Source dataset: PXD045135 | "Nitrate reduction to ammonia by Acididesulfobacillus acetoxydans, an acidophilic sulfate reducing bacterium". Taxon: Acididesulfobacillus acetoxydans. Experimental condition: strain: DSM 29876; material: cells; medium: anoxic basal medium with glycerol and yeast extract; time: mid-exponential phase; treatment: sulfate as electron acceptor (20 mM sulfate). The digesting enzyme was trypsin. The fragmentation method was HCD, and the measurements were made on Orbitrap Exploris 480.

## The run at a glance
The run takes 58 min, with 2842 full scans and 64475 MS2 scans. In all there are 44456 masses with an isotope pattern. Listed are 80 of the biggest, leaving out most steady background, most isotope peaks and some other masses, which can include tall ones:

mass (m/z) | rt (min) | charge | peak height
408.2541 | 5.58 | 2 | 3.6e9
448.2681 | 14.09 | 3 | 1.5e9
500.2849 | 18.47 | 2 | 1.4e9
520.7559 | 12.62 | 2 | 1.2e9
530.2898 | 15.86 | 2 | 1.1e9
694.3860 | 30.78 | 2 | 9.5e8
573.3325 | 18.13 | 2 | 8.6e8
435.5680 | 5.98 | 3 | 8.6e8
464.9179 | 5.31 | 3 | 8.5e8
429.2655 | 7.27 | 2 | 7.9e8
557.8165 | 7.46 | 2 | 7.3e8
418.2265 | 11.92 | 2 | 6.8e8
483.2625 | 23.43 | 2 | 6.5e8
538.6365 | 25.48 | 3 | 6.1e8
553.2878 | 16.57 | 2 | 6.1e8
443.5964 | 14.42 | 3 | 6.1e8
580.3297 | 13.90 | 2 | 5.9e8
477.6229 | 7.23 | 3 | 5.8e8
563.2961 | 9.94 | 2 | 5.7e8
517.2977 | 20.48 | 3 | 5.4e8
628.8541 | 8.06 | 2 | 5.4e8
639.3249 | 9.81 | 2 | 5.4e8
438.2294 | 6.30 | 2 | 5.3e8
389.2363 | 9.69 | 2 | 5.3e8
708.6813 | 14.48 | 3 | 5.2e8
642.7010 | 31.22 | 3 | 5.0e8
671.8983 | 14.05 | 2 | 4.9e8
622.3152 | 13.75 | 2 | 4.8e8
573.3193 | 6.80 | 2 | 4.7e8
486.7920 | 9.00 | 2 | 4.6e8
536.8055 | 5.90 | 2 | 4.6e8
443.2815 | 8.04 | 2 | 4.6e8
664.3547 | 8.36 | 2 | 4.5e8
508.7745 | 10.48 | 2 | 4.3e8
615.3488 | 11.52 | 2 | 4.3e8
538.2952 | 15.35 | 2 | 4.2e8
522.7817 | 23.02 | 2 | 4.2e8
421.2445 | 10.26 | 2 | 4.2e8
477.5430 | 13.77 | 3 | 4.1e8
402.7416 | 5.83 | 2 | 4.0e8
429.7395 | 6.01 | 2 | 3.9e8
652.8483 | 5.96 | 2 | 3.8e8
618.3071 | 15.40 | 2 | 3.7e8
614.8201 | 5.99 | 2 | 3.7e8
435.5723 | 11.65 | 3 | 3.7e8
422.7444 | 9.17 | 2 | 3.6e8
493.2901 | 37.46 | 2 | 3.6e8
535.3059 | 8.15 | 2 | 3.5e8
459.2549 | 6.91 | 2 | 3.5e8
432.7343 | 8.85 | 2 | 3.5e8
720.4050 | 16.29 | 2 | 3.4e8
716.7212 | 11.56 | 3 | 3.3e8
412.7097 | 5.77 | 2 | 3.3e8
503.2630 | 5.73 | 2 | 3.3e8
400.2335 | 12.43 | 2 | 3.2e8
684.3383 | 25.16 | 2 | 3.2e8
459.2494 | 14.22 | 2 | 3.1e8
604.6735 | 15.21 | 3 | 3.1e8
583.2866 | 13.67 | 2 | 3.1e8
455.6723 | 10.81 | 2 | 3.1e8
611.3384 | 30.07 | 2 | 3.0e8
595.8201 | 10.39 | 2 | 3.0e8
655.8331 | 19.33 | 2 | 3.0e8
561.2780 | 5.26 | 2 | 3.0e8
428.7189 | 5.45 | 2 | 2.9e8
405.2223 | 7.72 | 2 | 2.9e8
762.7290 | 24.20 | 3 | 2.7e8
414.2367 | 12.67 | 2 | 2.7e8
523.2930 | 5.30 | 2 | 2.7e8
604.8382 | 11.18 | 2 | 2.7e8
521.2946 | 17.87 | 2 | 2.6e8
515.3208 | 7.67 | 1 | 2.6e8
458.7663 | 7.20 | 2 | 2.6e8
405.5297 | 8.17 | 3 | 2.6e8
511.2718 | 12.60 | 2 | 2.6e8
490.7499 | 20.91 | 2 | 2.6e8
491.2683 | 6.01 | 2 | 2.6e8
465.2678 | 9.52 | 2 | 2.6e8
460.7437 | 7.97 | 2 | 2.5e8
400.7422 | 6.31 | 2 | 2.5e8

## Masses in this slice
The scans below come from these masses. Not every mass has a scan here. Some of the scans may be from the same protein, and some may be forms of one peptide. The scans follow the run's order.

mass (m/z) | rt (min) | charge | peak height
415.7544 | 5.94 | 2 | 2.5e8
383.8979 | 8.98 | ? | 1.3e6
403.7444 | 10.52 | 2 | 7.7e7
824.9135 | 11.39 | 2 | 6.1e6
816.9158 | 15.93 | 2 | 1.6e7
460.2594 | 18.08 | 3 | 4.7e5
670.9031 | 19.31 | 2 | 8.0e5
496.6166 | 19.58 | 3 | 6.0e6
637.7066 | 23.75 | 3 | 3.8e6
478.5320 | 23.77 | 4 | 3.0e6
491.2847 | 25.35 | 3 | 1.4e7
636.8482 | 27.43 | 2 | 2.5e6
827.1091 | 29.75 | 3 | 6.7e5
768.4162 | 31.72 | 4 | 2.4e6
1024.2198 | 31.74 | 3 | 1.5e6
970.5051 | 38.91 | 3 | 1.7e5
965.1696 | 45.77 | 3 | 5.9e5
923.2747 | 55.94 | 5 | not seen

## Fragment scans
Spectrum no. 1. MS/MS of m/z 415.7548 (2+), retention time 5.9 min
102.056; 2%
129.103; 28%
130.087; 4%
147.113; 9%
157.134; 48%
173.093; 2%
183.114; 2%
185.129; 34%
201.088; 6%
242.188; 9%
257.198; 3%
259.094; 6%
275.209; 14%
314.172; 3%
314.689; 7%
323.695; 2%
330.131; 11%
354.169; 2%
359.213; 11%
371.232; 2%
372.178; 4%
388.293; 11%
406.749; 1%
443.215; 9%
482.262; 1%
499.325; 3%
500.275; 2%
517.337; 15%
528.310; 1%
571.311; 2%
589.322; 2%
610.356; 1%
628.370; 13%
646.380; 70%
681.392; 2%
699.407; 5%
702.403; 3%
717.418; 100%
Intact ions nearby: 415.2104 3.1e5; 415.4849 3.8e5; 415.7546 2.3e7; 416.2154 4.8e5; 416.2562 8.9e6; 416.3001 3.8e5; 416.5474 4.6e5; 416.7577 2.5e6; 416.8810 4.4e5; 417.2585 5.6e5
Peak annotations:
147.113: y1 +K
275.209: y2 +K
388.293: y3 +L
517.337: y4 +E
646.380: y5 +E
323.695: y5++
717.418: y6 +A
359.213: y6++
185.129: b2 +LA
314.172: b3 +E
443.215: b4 +E
129.103: y1-H2O
130.087: y1-NH3
257.198: y2-H2O
499.325: y4-H2O
628.370: y5-H2O
314.689: y5-H2O++
699.407: y6-H2O
157.134: a2
406.749: precursor-H2O++
173.093: internal AE-CO
201.088: internal AE
242.188: internal LK
259.094: internal EE
330.131: internal AEE
354.169: internal EEL-H2O
371.232: internal ELK
372.178: internal EEL
500.275: internal EELK
102.056: immonium E
Sequence: LAEELKK, confident, 99%

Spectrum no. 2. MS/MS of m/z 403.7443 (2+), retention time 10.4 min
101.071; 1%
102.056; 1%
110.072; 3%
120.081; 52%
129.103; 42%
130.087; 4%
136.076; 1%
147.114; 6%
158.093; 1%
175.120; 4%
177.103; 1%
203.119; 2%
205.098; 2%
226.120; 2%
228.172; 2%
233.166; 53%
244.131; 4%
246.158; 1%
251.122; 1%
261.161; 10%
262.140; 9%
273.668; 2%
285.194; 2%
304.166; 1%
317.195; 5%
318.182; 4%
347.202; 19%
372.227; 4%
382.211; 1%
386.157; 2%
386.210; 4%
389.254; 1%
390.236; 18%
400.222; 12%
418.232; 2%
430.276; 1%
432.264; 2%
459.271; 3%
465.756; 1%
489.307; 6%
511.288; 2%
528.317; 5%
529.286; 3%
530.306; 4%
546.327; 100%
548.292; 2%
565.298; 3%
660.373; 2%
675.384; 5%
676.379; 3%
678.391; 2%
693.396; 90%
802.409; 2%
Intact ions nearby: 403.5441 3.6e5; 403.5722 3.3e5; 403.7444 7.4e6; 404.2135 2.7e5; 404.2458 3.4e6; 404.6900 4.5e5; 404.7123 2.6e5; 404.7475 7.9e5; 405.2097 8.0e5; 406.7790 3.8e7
Peak annotations:
147.114: y1 +K
262.140: y2 +D
390.236: y3 +K
489.307: y4 +V
546.327: y5 +G
273.668: y5++
693.396: y6 +F
347.202: y6++
261.161: b2 +IF
318.182: b3 +G
660.373: b6 +VKD
129.103: y1-H2O
130.087: y1-NH3
244.131: y2-H2O
372.227: y3-H2O
675.384: y6-H2O
528.317: b5-NH3
233.166: a2
177.103: internal FG-CO
205.098: internal FG
228.172: internal VK
285.194: internal GVK
304.166: internal FGV
400.222: internal GVKD
432.264: internal FGVK
120.081: immonium F
Sequence: IFGVKDK, confident, 99%

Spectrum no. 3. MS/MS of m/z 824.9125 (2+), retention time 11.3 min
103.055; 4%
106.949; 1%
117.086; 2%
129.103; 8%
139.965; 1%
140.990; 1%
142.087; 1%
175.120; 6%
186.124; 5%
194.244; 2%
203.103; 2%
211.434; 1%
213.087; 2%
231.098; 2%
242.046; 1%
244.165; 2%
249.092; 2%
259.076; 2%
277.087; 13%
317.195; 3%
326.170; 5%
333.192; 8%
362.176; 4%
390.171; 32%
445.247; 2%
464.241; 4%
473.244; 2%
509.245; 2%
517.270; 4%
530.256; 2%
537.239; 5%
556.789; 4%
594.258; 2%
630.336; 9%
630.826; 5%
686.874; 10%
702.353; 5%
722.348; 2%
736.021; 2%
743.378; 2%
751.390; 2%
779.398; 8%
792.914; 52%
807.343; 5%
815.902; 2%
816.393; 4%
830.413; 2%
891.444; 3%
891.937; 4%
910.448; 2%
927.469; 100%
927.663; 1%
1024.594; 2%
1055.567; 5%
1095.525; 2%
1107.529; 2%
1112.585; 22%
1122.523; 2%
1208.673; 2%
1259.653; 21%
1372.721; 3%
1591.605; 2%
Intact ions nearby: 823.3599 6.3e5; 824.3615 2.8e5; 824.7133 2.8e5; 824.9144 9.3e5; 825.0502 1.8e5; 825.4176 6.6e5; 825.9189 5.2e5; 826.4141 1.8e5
Peak annotations:
175.120: y1 +R
317.195: y3 +AA
517.270: y5 +AE
702.353: y7 +GQ
830.413: y8 +Q
927.469: y9 +P
464.241: y9++
1055.567: y10 +K
1112.585: y11 +G
556.789: y11++
1259.653: y12 +F
630.336: y12++
1372.721: y13 +I
686.874: y13++
751.390: y14++ +E
277.087: b2 +M(ox)E
390.171: b3 +I
537.239: b4 +F
594.258: b5 +G
722.348: b6 +K
910.448: y9-NH3
213.087: b2-CH4SO
259.076: b2-H2O
326.170: b3-CH4SO
473.244: b4-CH4SO
249.092: a2
362.176: a3
509.245: a4
792.914: precursor-CH4SO++
815.902: precursor-H2O++
816.393: precursor-NH3++
186.124: internal GK
333.192: internal FGK
Sequence: M(ox)EIFGKPQGQAEAAR, confident, 99%

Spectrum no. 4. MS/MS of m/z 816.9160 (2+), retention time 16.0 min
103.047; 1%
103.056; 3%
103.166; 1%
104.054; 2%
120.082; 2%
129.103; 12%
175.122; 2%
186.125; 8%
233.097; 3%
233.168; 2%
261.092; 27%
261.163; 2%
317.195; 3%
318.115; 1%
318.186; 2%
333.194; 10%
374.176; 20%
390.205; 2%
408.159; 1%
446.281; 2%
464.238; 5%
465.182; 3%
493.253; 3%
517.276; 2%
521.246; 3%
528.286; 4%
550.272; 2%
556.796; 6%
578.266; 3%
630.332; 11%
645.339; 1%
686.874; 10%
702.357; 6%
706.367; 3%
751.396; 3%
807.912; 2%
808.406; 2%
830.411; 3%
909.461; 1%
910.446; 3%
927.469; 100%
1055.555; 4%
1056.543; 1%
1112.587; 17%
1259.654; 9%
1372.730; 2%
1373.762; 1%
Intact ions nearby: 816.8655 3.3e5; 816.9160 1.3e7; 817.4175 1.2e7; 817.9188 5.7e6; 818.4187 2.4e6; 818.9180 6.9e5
Relative to scan 3, this peptide measures about 15.99 Da lighter. Recurring here: scan 3's y9++, y11, y11++, y12, y12++, y13, y13++ and y14++. Moved by the same mass: scan 3's b2 to 261.092, b3 to 374.176, b4 to 521.246, b5 to 578.266, b6 to 706.367.
Peak annotations:
175.122: y1 +R
317.195: y3 +AA
517.276: y5 +AE
645.339: y6 +Q
702.357: y7 +G
830.411: y8 +Q
927.469: y9 +P
464.238: y9++
528.286: y10++ +K
1112.587: y11 +G
556.796: y11++
1259.654: y12 +F
630.332: y12++
1372.730: y13 +I
686.874: y13++
751.396: y14++ +E
261.092: b2 +ME
374.176: b3 +I
521.246: b4 +F
578.266: b5 +G
706.367: b6 +K
909.461: y9-H2O
910.446: y9-NH3
550.272: b10-NH3++
233.097: a2
493.253: a4
807.912: precursor-H2O++
808.406: precursor-NH3++
186.125: internal GK
233.168: internal IF-CO
261.163: internal IF
333.194: internal FGK
390.205: internal EIF
446.281: internal IFGK
104.054: immonium M
120.082: immonium F
Sequence: MEIFGKPQGQAEAAR, confident, 99%

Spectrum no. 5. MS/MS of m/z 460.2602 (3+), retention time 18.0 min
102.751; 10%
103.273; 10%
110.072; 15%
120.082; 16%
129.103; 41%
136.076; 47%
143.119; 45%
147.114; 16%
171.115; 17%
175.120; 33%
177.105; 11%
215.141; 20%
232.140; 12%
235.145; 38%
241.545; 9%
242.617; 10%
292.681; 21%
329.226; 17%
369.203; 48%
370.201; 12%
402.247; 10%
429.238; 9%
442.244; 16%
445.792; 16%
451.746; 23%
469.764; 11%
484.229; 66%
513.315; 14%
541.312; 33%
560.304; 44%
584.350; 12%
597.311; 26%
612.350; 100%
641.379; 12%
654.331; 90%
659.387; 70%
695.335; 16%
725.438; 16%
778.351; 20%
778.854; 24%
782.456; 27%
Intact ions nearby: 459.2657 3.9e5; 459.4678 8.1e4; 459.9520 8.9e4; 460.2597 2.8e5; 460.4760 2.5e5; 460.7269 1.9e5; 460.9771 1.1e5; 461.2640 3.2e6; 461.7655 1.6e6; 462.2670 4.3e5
Peak annotations:
175.120: y1 +R
369.203: y3 +GH
484.229: y4 +D
242.617: y4++
597.311: y5 +L
654.331: y6 +G
442.244: b4
541.312: b5 +V
612.350: b6 +A
725.438: b7 +L
782.456: b8 +G
513.315: a5
584.350: a6
143.119: internal VA-CO
171.115: internal VA
110.072: immonium H
Sequence: GRDLVALGLDGHR, confident, 99%

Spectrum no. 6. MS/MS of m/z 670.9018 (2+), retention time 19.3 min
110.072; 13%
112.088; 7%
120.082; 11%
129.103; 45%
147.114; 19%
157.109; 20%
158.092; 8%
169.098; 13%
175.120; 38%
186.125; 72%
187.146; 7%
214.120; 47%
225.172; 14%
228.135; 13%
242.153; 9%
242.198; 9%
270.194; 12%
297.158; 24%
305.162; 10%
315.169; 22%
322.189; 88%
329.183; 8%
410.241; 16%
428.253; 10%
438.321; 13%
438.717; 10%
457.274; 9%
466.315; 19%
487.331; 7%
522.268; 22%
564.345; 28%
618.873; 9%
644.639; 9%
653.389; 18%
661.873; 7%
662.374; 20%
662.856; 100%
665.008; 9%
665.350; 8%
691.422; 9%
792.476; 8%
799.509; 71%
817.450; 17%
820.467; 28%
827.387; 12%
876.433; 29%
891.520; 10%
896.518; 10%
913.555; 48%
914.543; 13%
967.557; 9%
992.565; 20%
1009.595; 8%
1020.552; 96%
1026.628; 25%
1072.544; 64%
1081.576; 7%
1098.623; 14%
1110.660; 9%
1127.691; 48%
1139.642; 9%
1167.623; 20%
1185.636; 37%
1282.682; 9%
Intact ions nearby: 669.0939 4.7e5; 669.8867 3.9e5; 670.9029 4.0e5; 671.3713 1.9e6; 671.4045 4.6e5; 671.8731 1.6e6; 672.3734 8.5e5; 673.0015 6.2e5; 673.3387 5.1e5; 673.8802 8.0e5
Peak annotations:
147.114: y1 +K
487.331: y4 +LNL
799.509: y7 +PSK
913.555: y8 +N
457.274: y8++
1026.628: y9 +L
1127.691: y10 +T
564.345: y10++
214.120: b2 +NV
315.169: b3 +T
428.253: b4 +L
967.557: b9
129.103: y1-H2O
896.518: y8-NH3
1009.595: y9-NH3
1110.660: y10-NH3
297.158: b3-H2O
410.241: b4-H2O
186.125: a2
329.183: internal TLN
Sequence: NVTLNPSKLNLK, confident, 99%
Another precursor seems to contribute: RLPVPQEAEFR (2+), giving y1 175.120, b2 270.194, y2 322.189, b4 466.315, y4 522.268, y7 876.433, b9 1020.552, y9 1072.544, b10 1167.623, y10 1185.636

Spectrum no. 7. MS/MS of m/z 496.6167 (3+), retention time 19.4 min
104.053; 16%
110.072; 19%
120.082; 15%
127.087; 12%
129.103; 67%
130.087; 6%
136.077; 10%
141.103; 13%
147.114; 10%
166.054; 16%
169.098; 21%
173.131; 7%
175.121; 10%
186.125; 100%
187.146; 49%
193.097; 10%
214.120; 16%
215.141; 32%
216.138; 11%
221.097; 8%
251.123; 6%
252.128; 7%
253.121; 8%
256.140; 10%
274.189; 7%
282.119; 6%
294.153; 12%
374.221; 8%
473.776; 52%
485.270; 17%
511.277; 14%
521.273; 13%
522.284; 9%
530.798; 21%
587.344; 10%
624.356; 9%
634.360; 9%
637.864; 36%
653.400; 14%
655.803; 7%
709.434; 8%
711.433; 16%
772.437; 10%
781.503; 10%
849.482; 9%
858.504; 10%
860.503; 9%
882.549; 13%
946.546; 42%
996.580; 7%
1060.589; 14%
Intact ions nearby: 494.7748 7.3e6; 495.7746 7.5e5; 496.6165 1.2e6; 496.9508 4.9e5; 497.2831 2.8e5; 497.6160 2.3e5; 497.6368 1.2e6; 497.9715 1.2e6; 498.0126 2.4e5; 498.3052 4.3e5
Against scan 6, this peptide measures about 147.04 Da heavier. The peaks in common include scan 6's b2. Moved by the same mass, divided by the ion's charge: scan 6's y1 to 294.153 (y2 here), y4 to 634.360 (y5 here), y7 to 946.546 (y8 here), y8 to 1060.589 (y9 here), y8++ to 530.798 (y9++ here).
Peak annotations:
166.054: y1 +M(ox)
294.153: y2 +K
521.273: y4 +NL
634.360: y5 +L
946.546: y8 +PSK
473.776: y8++
1060.589: y9 +N
530.798: y9++
587.344: y10++ +L
637.864: y11++ +T
214.120: b2 +NV
882.549: y8-CH4SO
522.284: y9-NH3++
186.125: a2
187.146: internal TL-CO
215.141: internal TL
216.138: internal SK
653.400: internal PSKLNL
104.053: immonium M
Sequence: NVTLNPSKLNLKM(ox), confident, 99%

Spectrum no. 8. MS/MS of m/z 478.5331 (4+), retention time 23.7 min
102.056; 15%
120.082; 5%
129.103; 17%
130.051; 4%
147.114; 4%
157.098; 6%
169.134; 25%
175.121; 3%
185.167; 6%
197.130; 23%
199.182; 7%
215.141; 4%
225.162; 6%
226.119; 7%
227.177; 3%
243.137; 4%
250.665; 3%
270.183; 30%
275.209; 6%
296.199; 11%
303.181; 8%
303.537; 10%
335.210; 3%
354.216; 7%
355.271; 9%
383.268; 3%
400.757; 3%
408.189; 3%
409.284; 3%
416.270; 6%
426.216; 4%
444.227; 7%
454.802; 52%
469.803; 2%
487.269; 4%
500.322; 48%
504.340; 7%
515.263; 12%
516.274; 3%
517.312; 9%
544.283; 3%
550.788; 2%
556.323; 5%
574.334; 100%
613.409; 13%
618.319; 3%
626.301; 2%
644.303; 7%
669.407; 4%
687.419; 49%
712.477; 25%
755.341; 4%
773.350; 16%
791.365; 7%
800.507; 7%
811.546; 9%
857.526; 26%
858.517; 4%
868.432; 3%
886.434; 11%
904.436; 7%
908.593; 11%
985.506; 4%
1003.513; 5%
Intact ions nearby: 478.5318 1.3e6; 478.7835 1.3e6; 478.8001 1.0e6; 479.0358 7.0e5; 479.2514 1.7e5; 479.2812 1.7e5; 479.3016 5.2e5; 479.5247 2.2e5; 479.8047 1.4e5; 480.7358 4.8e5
Peak annotations:
147.114: y1 +K
275.209: y2 +K
500.322: y4 +PQ
250.665: y4++
613.409: y5 +I
712.477: y6 +V
811.546: y7 +V
908.593: y8 +P
454.802: y8++
303.537: y8+++
504.340: y9++ +V
791.365: b7
904.436: b8 +I
1003.513: b9 +V
550.788: b10++ +P
129.103: y1-H2O
444.227: b4-H2O
515.263: b5-H2O
644.303: b6-H2O
773.350: b7-H2O
886.434: b8-H2O
985.506: b9-H2O
102.056: a1
296.199: internal VPV
354.216: internal PQK
409.284: internal IVPV
120.082: immonium F
Sequence: EGKFAEEIVPVVIPQKK, confident, 99%
Another precursor seems to contribute: VGLIGTLGAR (2+), giving b2 157.098, y1 175.121, b3 270.183, y3 303.181, b4 383.268, y5 517.312, y6 574.334, y7 687.419, y8 800.507, y9 857.526

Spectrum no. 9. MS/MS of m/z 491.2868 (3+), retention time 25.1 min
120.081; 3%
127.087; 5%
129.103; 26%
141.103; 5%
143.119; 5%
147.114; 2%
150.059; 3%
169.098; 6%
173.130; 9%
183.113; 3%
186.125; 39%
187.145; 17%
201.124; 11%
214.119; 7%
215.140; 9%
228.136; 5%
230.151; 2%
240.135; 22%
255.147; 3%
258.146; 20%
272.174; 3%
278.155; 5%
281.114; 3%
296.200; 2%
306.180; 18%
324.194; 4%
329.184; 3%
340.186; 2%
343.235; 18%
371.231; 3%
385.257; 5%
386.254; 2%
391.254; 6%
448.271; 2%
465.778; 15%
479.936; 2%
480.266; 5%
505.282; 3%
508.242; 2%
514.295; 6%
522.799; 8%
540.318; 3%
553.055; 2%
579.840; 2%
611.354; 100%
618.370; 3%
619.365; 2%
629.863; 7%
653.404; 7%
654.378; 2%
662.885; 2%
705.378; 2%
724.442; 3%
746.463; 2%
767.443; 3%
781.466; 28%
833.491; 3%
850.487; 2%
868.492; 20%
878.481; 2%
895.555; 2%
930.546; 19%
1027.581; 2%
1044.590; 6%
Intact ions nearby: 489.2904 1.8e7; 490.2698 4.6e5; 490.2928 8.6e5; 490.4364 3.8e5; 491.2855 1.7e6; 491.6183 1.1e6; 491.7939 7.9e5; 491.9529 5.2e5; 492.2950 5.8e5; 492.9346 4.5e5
Against scan 7, this peptide measures about 15.99 Da lighter. Recurring here: scan 7's b2. Shifted by that mass: that scan's y1 to 150.059, y2 to 278.155, y4 to 505.282, y5 to 618.370, y8 to 930.546.
Peak annotations:
150.059: y1 +M
278.155: y2 +K
505.282: y4 +NL
618.370: y5 +L
746.463: y6 +K
833.491: y7 +S
930.546: y8 +P
465.778: y8++
1044.590: y9 +N
522.799: y9++
629.863: y11++ +TL
214.119: b2 +NV
186.125: a2
329.184: internal TLN
540.318: internal PSKLN
653.404: internal PSKLNL
Sequence: NVTLNPSKLNLKM, confident, 99%
Another precursor seems to contribute: LSGLPELPR (2+), giving b2 201.124, b3 258.146, y2 272.174, b4 371.231, y3 385.257, y5 611.354, y6 724.442, y8 868.492

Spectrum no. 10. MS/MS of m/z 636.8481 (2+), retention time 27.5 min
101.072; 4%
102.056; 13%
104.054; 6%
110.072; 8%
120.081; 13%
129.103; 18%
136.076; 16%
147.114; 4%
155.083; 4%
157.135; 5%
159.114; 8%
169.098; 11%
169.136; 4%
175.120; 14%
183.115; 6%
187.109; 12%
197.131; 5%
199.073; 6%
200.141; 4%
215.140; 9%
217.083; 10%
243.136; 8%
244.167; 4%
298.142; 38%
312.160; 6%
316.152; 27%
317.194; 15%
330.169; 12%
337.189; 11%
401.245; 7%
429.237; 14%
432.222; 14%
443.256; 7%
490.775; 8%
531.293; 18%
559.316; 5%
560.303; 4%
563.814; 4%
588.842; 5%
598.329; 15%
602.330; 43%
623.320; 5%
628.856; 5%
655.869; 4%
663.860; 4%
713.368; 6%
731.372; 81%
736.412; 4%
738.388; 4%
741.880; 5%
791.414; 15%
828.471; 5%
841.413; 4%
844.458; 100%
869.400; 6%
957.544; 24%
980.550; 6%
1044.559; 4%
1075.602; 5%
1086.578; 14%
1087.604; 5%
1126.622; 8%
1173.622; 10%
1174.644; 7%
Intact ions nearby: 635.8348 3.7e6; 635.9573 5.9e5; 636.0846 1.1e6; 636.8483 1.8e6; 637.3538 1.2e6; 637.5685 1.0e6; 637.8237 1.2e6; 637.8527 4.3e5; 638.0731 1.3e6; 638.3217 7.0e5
Peak annotations:
175.120: y1 +R
317.194: y3 +AA
432.222: y4 +D
531.293: y5 +V
602.330: y6 +A
731.372: y7 +E
844.458: y8 +L
957.544: y9 +I
1086.578: y10 +E
1173.622: y11 +S
187.109: b2 +VS
316.152: b3 +E
429.237: b4 +I
713.368: y7-H2O
169.098: b2-H2O
298.142: b3-H2O
159.114: a2
401.245: a4
199.073: internal SE-H2O
215.140: internal EI-CO
217.083: internal SE
243.136: internal EI
312.160: internal SEI-H2O
330.169: internal SEI
443.256: internal SEIL
102.056: immonium E
Sequence: VSEILEAVDAAR, confident, 99%

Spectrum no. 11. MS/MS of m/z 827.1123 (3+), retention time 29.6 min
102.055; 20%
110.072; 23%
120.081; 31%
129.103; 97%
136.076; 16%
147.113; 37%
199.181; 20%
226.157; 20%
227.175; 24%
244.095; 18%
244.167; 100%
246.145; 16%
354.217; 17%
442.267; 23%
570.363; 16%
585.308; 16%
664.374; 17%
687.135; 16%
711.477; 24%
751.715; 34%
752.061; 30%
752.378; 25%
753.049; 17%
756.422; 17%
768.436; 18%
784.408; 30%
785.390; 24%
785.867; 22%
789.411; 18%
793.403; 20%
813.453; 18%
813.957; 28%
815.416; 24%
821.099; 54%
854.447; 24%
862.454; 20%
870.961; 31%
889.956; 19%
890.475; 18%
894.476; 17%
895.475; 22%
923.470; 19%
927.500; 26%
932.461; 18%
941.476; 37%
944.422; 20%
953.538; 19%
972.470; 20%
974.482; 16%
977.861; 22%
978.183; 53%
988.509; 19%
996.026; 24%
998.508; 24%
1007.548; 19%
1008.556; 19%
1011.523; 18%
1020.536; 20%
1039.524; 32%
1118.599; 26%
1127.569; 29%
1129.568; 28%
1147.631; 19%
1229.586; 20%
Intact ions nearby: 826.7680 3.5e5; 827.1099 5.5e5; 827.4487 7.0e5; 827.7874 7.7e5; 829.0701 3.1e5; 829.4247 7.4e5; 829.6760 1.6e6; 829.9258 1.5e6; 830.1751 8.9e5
Peak annotations:
147.113: y1 +K
244.167: y2 +P
711.477: y6
570.363: y10++
756.422: y14++
813.453: y16++ +GG
870.961: y17++ +D
927.500: y18++ +I
996.026: y19++ +H
227.175: b2 +LL
854.447: b7
1039.524: b10 +GGA
941.476: b18++
1118.599: b21++ +LLQ
129.103: y1-H2O
226.157: y2-H2O
354.217: y3-H2O
862.454: y17-NH3++
932.461: b18-H2O++
199.181: a2
1011.523: a10
821.099: precursor-H2O+++
102.055: immonium E
110.072: immonium H
120.081: immonium F
813.957: y16++ M+1
Sequence: LLFDHIDGGAGEDATQKILLQPK, confident, 99%

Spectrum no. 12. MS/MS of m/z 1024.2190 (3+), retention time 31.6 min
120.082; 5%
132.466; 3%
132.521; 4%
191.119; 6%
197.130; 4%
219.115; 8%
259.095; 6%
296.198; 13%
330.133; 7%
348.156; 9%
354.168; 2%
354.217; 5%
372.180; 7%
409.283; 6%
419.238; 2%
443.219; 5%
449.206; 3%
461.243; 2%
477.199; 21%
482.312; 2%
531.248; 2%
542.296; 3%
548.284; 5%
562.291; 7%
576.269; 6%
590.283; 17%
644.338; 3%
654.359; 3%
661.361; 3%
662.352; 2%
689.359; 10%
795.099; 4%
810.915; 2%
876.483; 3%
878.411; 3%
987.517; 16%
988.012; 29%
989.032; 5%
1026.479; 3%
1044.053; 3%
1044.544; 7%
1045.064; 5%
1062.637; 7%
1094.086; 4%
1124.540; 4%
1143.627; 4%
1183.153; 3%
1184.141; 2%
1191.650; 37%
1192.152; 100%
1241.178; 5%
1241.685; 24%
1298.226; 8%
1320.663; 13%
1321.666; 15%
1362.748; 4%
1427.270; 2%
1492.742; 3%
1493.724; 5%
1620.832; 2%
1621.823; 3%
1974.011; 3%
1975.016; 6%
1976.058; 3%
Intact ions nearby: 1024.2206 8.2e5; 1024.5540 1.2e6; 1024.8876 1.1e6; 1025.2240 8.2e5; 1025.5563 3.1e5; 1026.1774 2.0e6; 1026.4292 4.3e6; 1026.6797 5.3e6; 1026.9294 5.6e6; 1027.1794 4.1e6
Peak annotations:
419.238: y3 +FPR
548.284: y4 +E
878.411: y7 +SQD
1124.540: y9 +VF
1320.663: y11 +PV
810.915: y14++ +KGD
1974.011: y17 +PQK
987.517: y17++
1044.053: y18++ +I
1191.650: y21++ +PVV
1241.178: y22++ +V
219.115: b2 +FA
348.156: b3 +E
477.199: b4 +E
590.283: b5 +I
689.359: b6 +V
191.119: a2
449.206: a4
562.291: a5
661.361: a6
296.198: internal VPV
330.133: internal AEE
354.168: internal EEI-H2O
354.217: internal PQK
372.180: internal EEI
409.283: internal IVPV
482.312: internal PQKK
654.359: internal PQKKGD
120.082: immonium F
988.012: y17++ M+1
1192.152: y21++ M+1
1321.666: y11 M+1
1975.016: y17 M+1
Sequence: FAEEIVPVVIPQKKGDPVVFSQDEFPR, confident, 99%

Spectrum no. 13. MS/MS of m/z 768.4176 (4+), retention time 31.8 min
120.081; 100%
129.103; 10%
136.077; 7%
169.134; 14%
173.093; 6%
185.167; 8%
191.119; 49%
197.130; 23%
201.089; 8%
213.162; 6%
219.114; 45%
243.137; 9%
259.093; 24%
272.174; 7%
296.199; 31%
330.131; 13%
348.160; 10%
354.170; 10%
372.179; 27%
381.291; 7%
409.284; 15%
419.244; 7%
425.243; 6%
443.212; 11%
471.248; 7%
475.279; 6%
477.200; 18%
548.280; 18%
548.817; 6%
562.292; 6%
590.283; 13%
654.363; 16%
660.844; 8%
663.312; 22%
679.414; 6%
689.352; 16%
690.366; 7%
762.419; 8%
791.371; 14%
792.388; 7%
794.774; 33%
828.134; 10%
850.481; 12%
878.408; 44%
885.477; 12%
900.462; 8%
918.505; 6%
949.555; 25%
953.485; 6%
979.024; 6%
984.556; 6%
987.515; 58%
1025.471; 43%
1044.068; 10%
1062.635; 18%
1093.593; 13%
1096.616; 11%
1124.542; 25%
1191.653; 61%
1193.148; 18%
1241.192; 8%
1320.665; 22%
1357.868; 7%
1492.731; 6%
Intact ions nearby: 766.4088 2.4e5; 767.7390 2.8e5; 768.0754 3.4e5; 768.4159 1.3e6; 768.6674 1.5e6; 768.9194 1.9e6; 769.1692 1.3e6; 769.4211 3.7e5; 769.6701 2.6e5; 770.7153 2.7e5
Same neutral mass as scan 12, at another charge and at about the same time. Shared peaks include scan 12's y4, y7, y9, y11, y17++, y18++, y21++ and y22++.
Peak annotations:
272.174: y2 +PR
419.244: y3 +F
548.280: y4 +E
663.312: y5 +D
791.371: y6 +Q
878.408: y7 +S
1025.471: y8 +F
1124.542: y9 +V
1320.665: y11 +PV
660.844: y11++
1492.731: y13 +GD
987.515: y17++
1044.068: y18++ +I
1093.593: y19++ +V
762.419: y20+++ +V
1191.653: y21++ +P
794.774: y21+++
1241.192: y22++ +V
219.114: b2 +FA
348.160: b3 +E
477.200: b4 +E
590.283: b5 +I
689.352: b6 +V
885.477: b8 +PV
984.556: b9 +V
191.119: a2
562.292: a5
169.134: internal VP-CO
173.093: internal AE-CO
185.167: internal IV-CO
197.130: internal VP
201.089: internal AE
213.162: internal IV
243.137: internal EI
259.093: internal EE
296.199: internal VPV
330.131: internal AEE
354.170: internal EEI-H2O
372.179: internal EEI
409.284: internal IVPV
471.248: internal EEIV
654.363: internal PQKKGD
120.081: immonium F
Sequence: FAEEIVPVVIPQKKGDPVVFSQDEFPR, confident, 99%

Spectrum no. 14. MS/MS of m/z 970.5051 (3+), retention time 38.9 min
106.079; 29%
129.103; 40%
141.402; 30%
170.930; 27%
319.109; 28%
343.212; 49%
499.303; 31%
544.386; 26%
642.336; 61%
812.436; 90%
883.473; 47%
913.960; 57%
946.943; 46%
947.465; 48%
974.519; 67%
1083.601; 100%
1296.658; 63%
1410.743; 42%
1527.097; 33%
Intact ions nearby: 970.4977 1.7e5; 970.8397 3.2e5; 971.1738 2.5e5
Peak annotations:
343.212: y3 +PAR
642.336: y6 +GQN
812.436: y8 +GL
883.473: y9 +A
1083.601: y11 +LS
499.303: b5
1296.658: b12
913.960: b17++
319.109: internal M(ox)GN
Sequence: RAGITPEEVDEVIM(ox)GNVLSAGLGQNPAR, fairly confident, 90%

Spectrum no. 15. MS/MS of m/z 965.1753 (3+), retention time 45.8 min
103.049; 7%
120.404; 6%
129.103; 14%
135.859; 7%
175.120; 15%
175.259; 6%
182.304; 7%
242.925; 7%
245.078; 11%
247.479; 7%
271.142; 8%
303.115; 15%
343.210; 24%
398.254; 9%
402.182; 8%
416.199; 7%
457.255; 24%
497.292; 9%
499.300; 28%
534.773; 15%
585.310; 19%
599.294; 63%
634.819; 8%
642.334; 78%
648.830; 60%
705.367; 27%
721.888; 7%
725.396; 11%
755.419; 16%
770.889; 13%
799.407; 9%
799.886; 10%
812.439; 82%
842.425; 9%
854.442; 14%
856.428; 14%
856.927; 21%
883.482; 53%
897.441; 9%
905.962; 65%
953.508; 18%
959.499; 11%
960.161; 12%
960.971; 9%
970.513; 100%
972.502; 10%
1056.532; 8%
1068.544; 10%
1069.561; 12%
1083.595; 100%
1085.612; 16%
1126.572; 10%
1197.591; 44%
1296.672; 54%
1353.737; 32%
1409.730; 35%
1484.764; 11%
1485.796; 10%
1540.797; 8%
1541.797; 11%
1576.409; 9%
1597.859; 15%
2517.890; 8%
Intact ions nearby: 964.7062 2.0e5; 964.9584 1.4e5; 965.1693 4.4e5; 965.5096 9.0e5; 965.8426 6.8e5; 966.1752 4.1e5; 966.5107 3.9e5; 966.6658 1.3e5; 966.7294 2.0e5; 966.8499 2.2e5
Compared with scan 14, the neutral mass is about 15.99 Da lighter. Recurring here: scan 14's b5, y3, y6, y8, y9 and y11. Shifted by that mass, divided by the ion's charge: that scan's b17++ to 905.962.
Peak annotations:
175.120: y1 +R
343.210: y3 +PA
457.255: y4 +N
585.310: y5 +Q
642.334: y6 +G
755.419: y7 +L
812.439: y8 +G
883.482: y9 +A
970.513: y10 +S
1083.595: y11 +L
1353.737: y14 +GNV
1484.764: y15 +M
1597.859: y16 +I
398.254: b4
499.300: b5 +T
725.396: b7 +PE
854.442: b8 +E
953.508: b9 +V
1068.544: b10 +D
534.773: b10++
1197.591: b11 +E
599.294: b11++
648.830: b12++ +V
1409.730: b13 +I
705.367: b13++
1540.797: b14 +M
770.889: b14++
799.407: b15++ +G
856.428: b16++ +N
905.962: b17++ +V
1126.572: b22++
1296.672: y25-NH3++
897.441: b17-NH3++
959.499: precursor-NH3+++
245.078: internal DE
271.142: internal GNV
303.115: internal MGN
402.182: internal MGNV
416.199: internal IMGN
856.927: b16++ M+1
1541.797: b14 M+1
Sequence: RAGITPEEVDEVIMGNVLSAGLGQNPAR, confident, 99%

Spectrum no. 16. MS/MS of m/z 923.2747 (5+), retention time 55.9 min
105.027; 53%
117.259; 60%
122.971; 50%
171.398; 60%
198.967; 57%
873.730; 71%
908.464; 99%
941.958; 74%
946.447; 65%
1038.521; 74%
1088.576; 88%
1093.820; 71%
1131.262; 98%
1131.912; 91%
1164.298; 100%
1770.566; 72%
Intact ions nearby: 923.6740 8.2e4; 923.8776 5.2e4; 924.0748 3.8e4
Peak annotations: none
Sequence: none found

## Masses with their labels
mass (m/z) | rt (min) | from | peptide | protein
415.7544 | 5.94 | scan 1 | LAEELKK | Iron-sulfur cluster carrier protein (A0A8S0XWN6)
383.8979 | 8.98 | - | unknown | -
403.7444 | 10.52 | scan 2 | IFGVKDK | Iron-sulfur cluster carrier protein (A0A8S0XWN6)
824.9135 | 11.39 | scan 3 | M(ox)EIFGKPQGQAEAAR | Iron-sulfur cluster carrier protein (A0A8S0XWN6)
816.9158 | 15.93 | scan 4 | MEIFGKPQGQAEAAR | Iron-sulfur cluster carrier protein (A0A8S0XWN6)
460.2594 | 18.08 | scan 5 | GRDLVALGLDGHR | ABC transporter (A0A8S0Y3E8)
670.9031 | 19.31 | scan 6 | NVTLNPSKLNLK | Iron-sulfur cluster carrier protein (A0A8S0XWN6)
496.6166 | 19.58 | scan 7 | NVTLNPSKLNLKM(ox) | Iron-sulfur cluster carrier protein (A0A8S0XWN6)
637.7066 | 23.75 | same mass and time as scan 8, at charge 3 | EGKFAEEIVPVVIPQKK | Acetyl-CoA acetyltransferase (A0A8S0XVR6)
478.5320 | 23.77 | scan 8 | EGKFAEEIVPVVIPQKK | Acetyl-CoA acetyltransferase (A0A8S0XVR6)
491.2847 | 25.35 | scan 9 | NVTLNPSKLNLKM | Iron-sulfur cluster carrier protein (A0A8S0XWN6)
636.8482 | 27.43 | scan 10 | VSEILEAVDAAR | ABC transporter (A0A8S0Y3E8)
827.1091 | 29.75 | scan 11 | LLFDHIDGGAGEDATQKILLQPK | HTH-type transcriptional repressor PurR (A0A8S0WXG1)
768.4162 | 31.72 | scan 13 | FAEEIVPVVIPQKKGDPVVFSQDEFPR | Acetyl-CoA acetyltransferase (A0A8S0XVR6)
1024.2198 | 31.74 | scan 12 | FAEEIVPVVIPQKKGDPVVFSQDEFPR | Acetyl-CoA acetyltransferase (A0A8S0XVR6)
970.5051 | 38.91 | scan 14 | RAGITPEEVDEVIM(ox)GNVLSAGLGQNPAR | Acetyl-CoA acetyltransferase (A0A8S0XVR6)
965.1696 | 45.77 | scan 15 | RAGITPEEVDEVIMGNVLSAGLGQNPAR | Acetyl-CoA acetyltransferase (A0A8S0XVR6)
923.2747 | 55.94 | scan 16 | unknown | -

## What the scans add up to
- Scans 1, 2, 3, 4, 6, 7 and 9: 5 peptides of Iron-sulfur cluster carrier protein (DEACI_1800, A0A8S0XWN6). These scans cover residues 80-86, 216-230 and 269-288 of its 288 residues.
- Scans 5 and 10: 2 peptides of ABC transporter (DEACI_2646, A0A8S0Y3E8). These scans cover residues 100-112 and 126-137 of its 281 residues.
- Scans 8, 12, 13, 14 and 15: 3 peptides of Acetyl-CoA acetyltransferase (DEACI_1120, A0A8S0XVR6). These scans cover residues 40-67 and 192-221 of its 392 residues.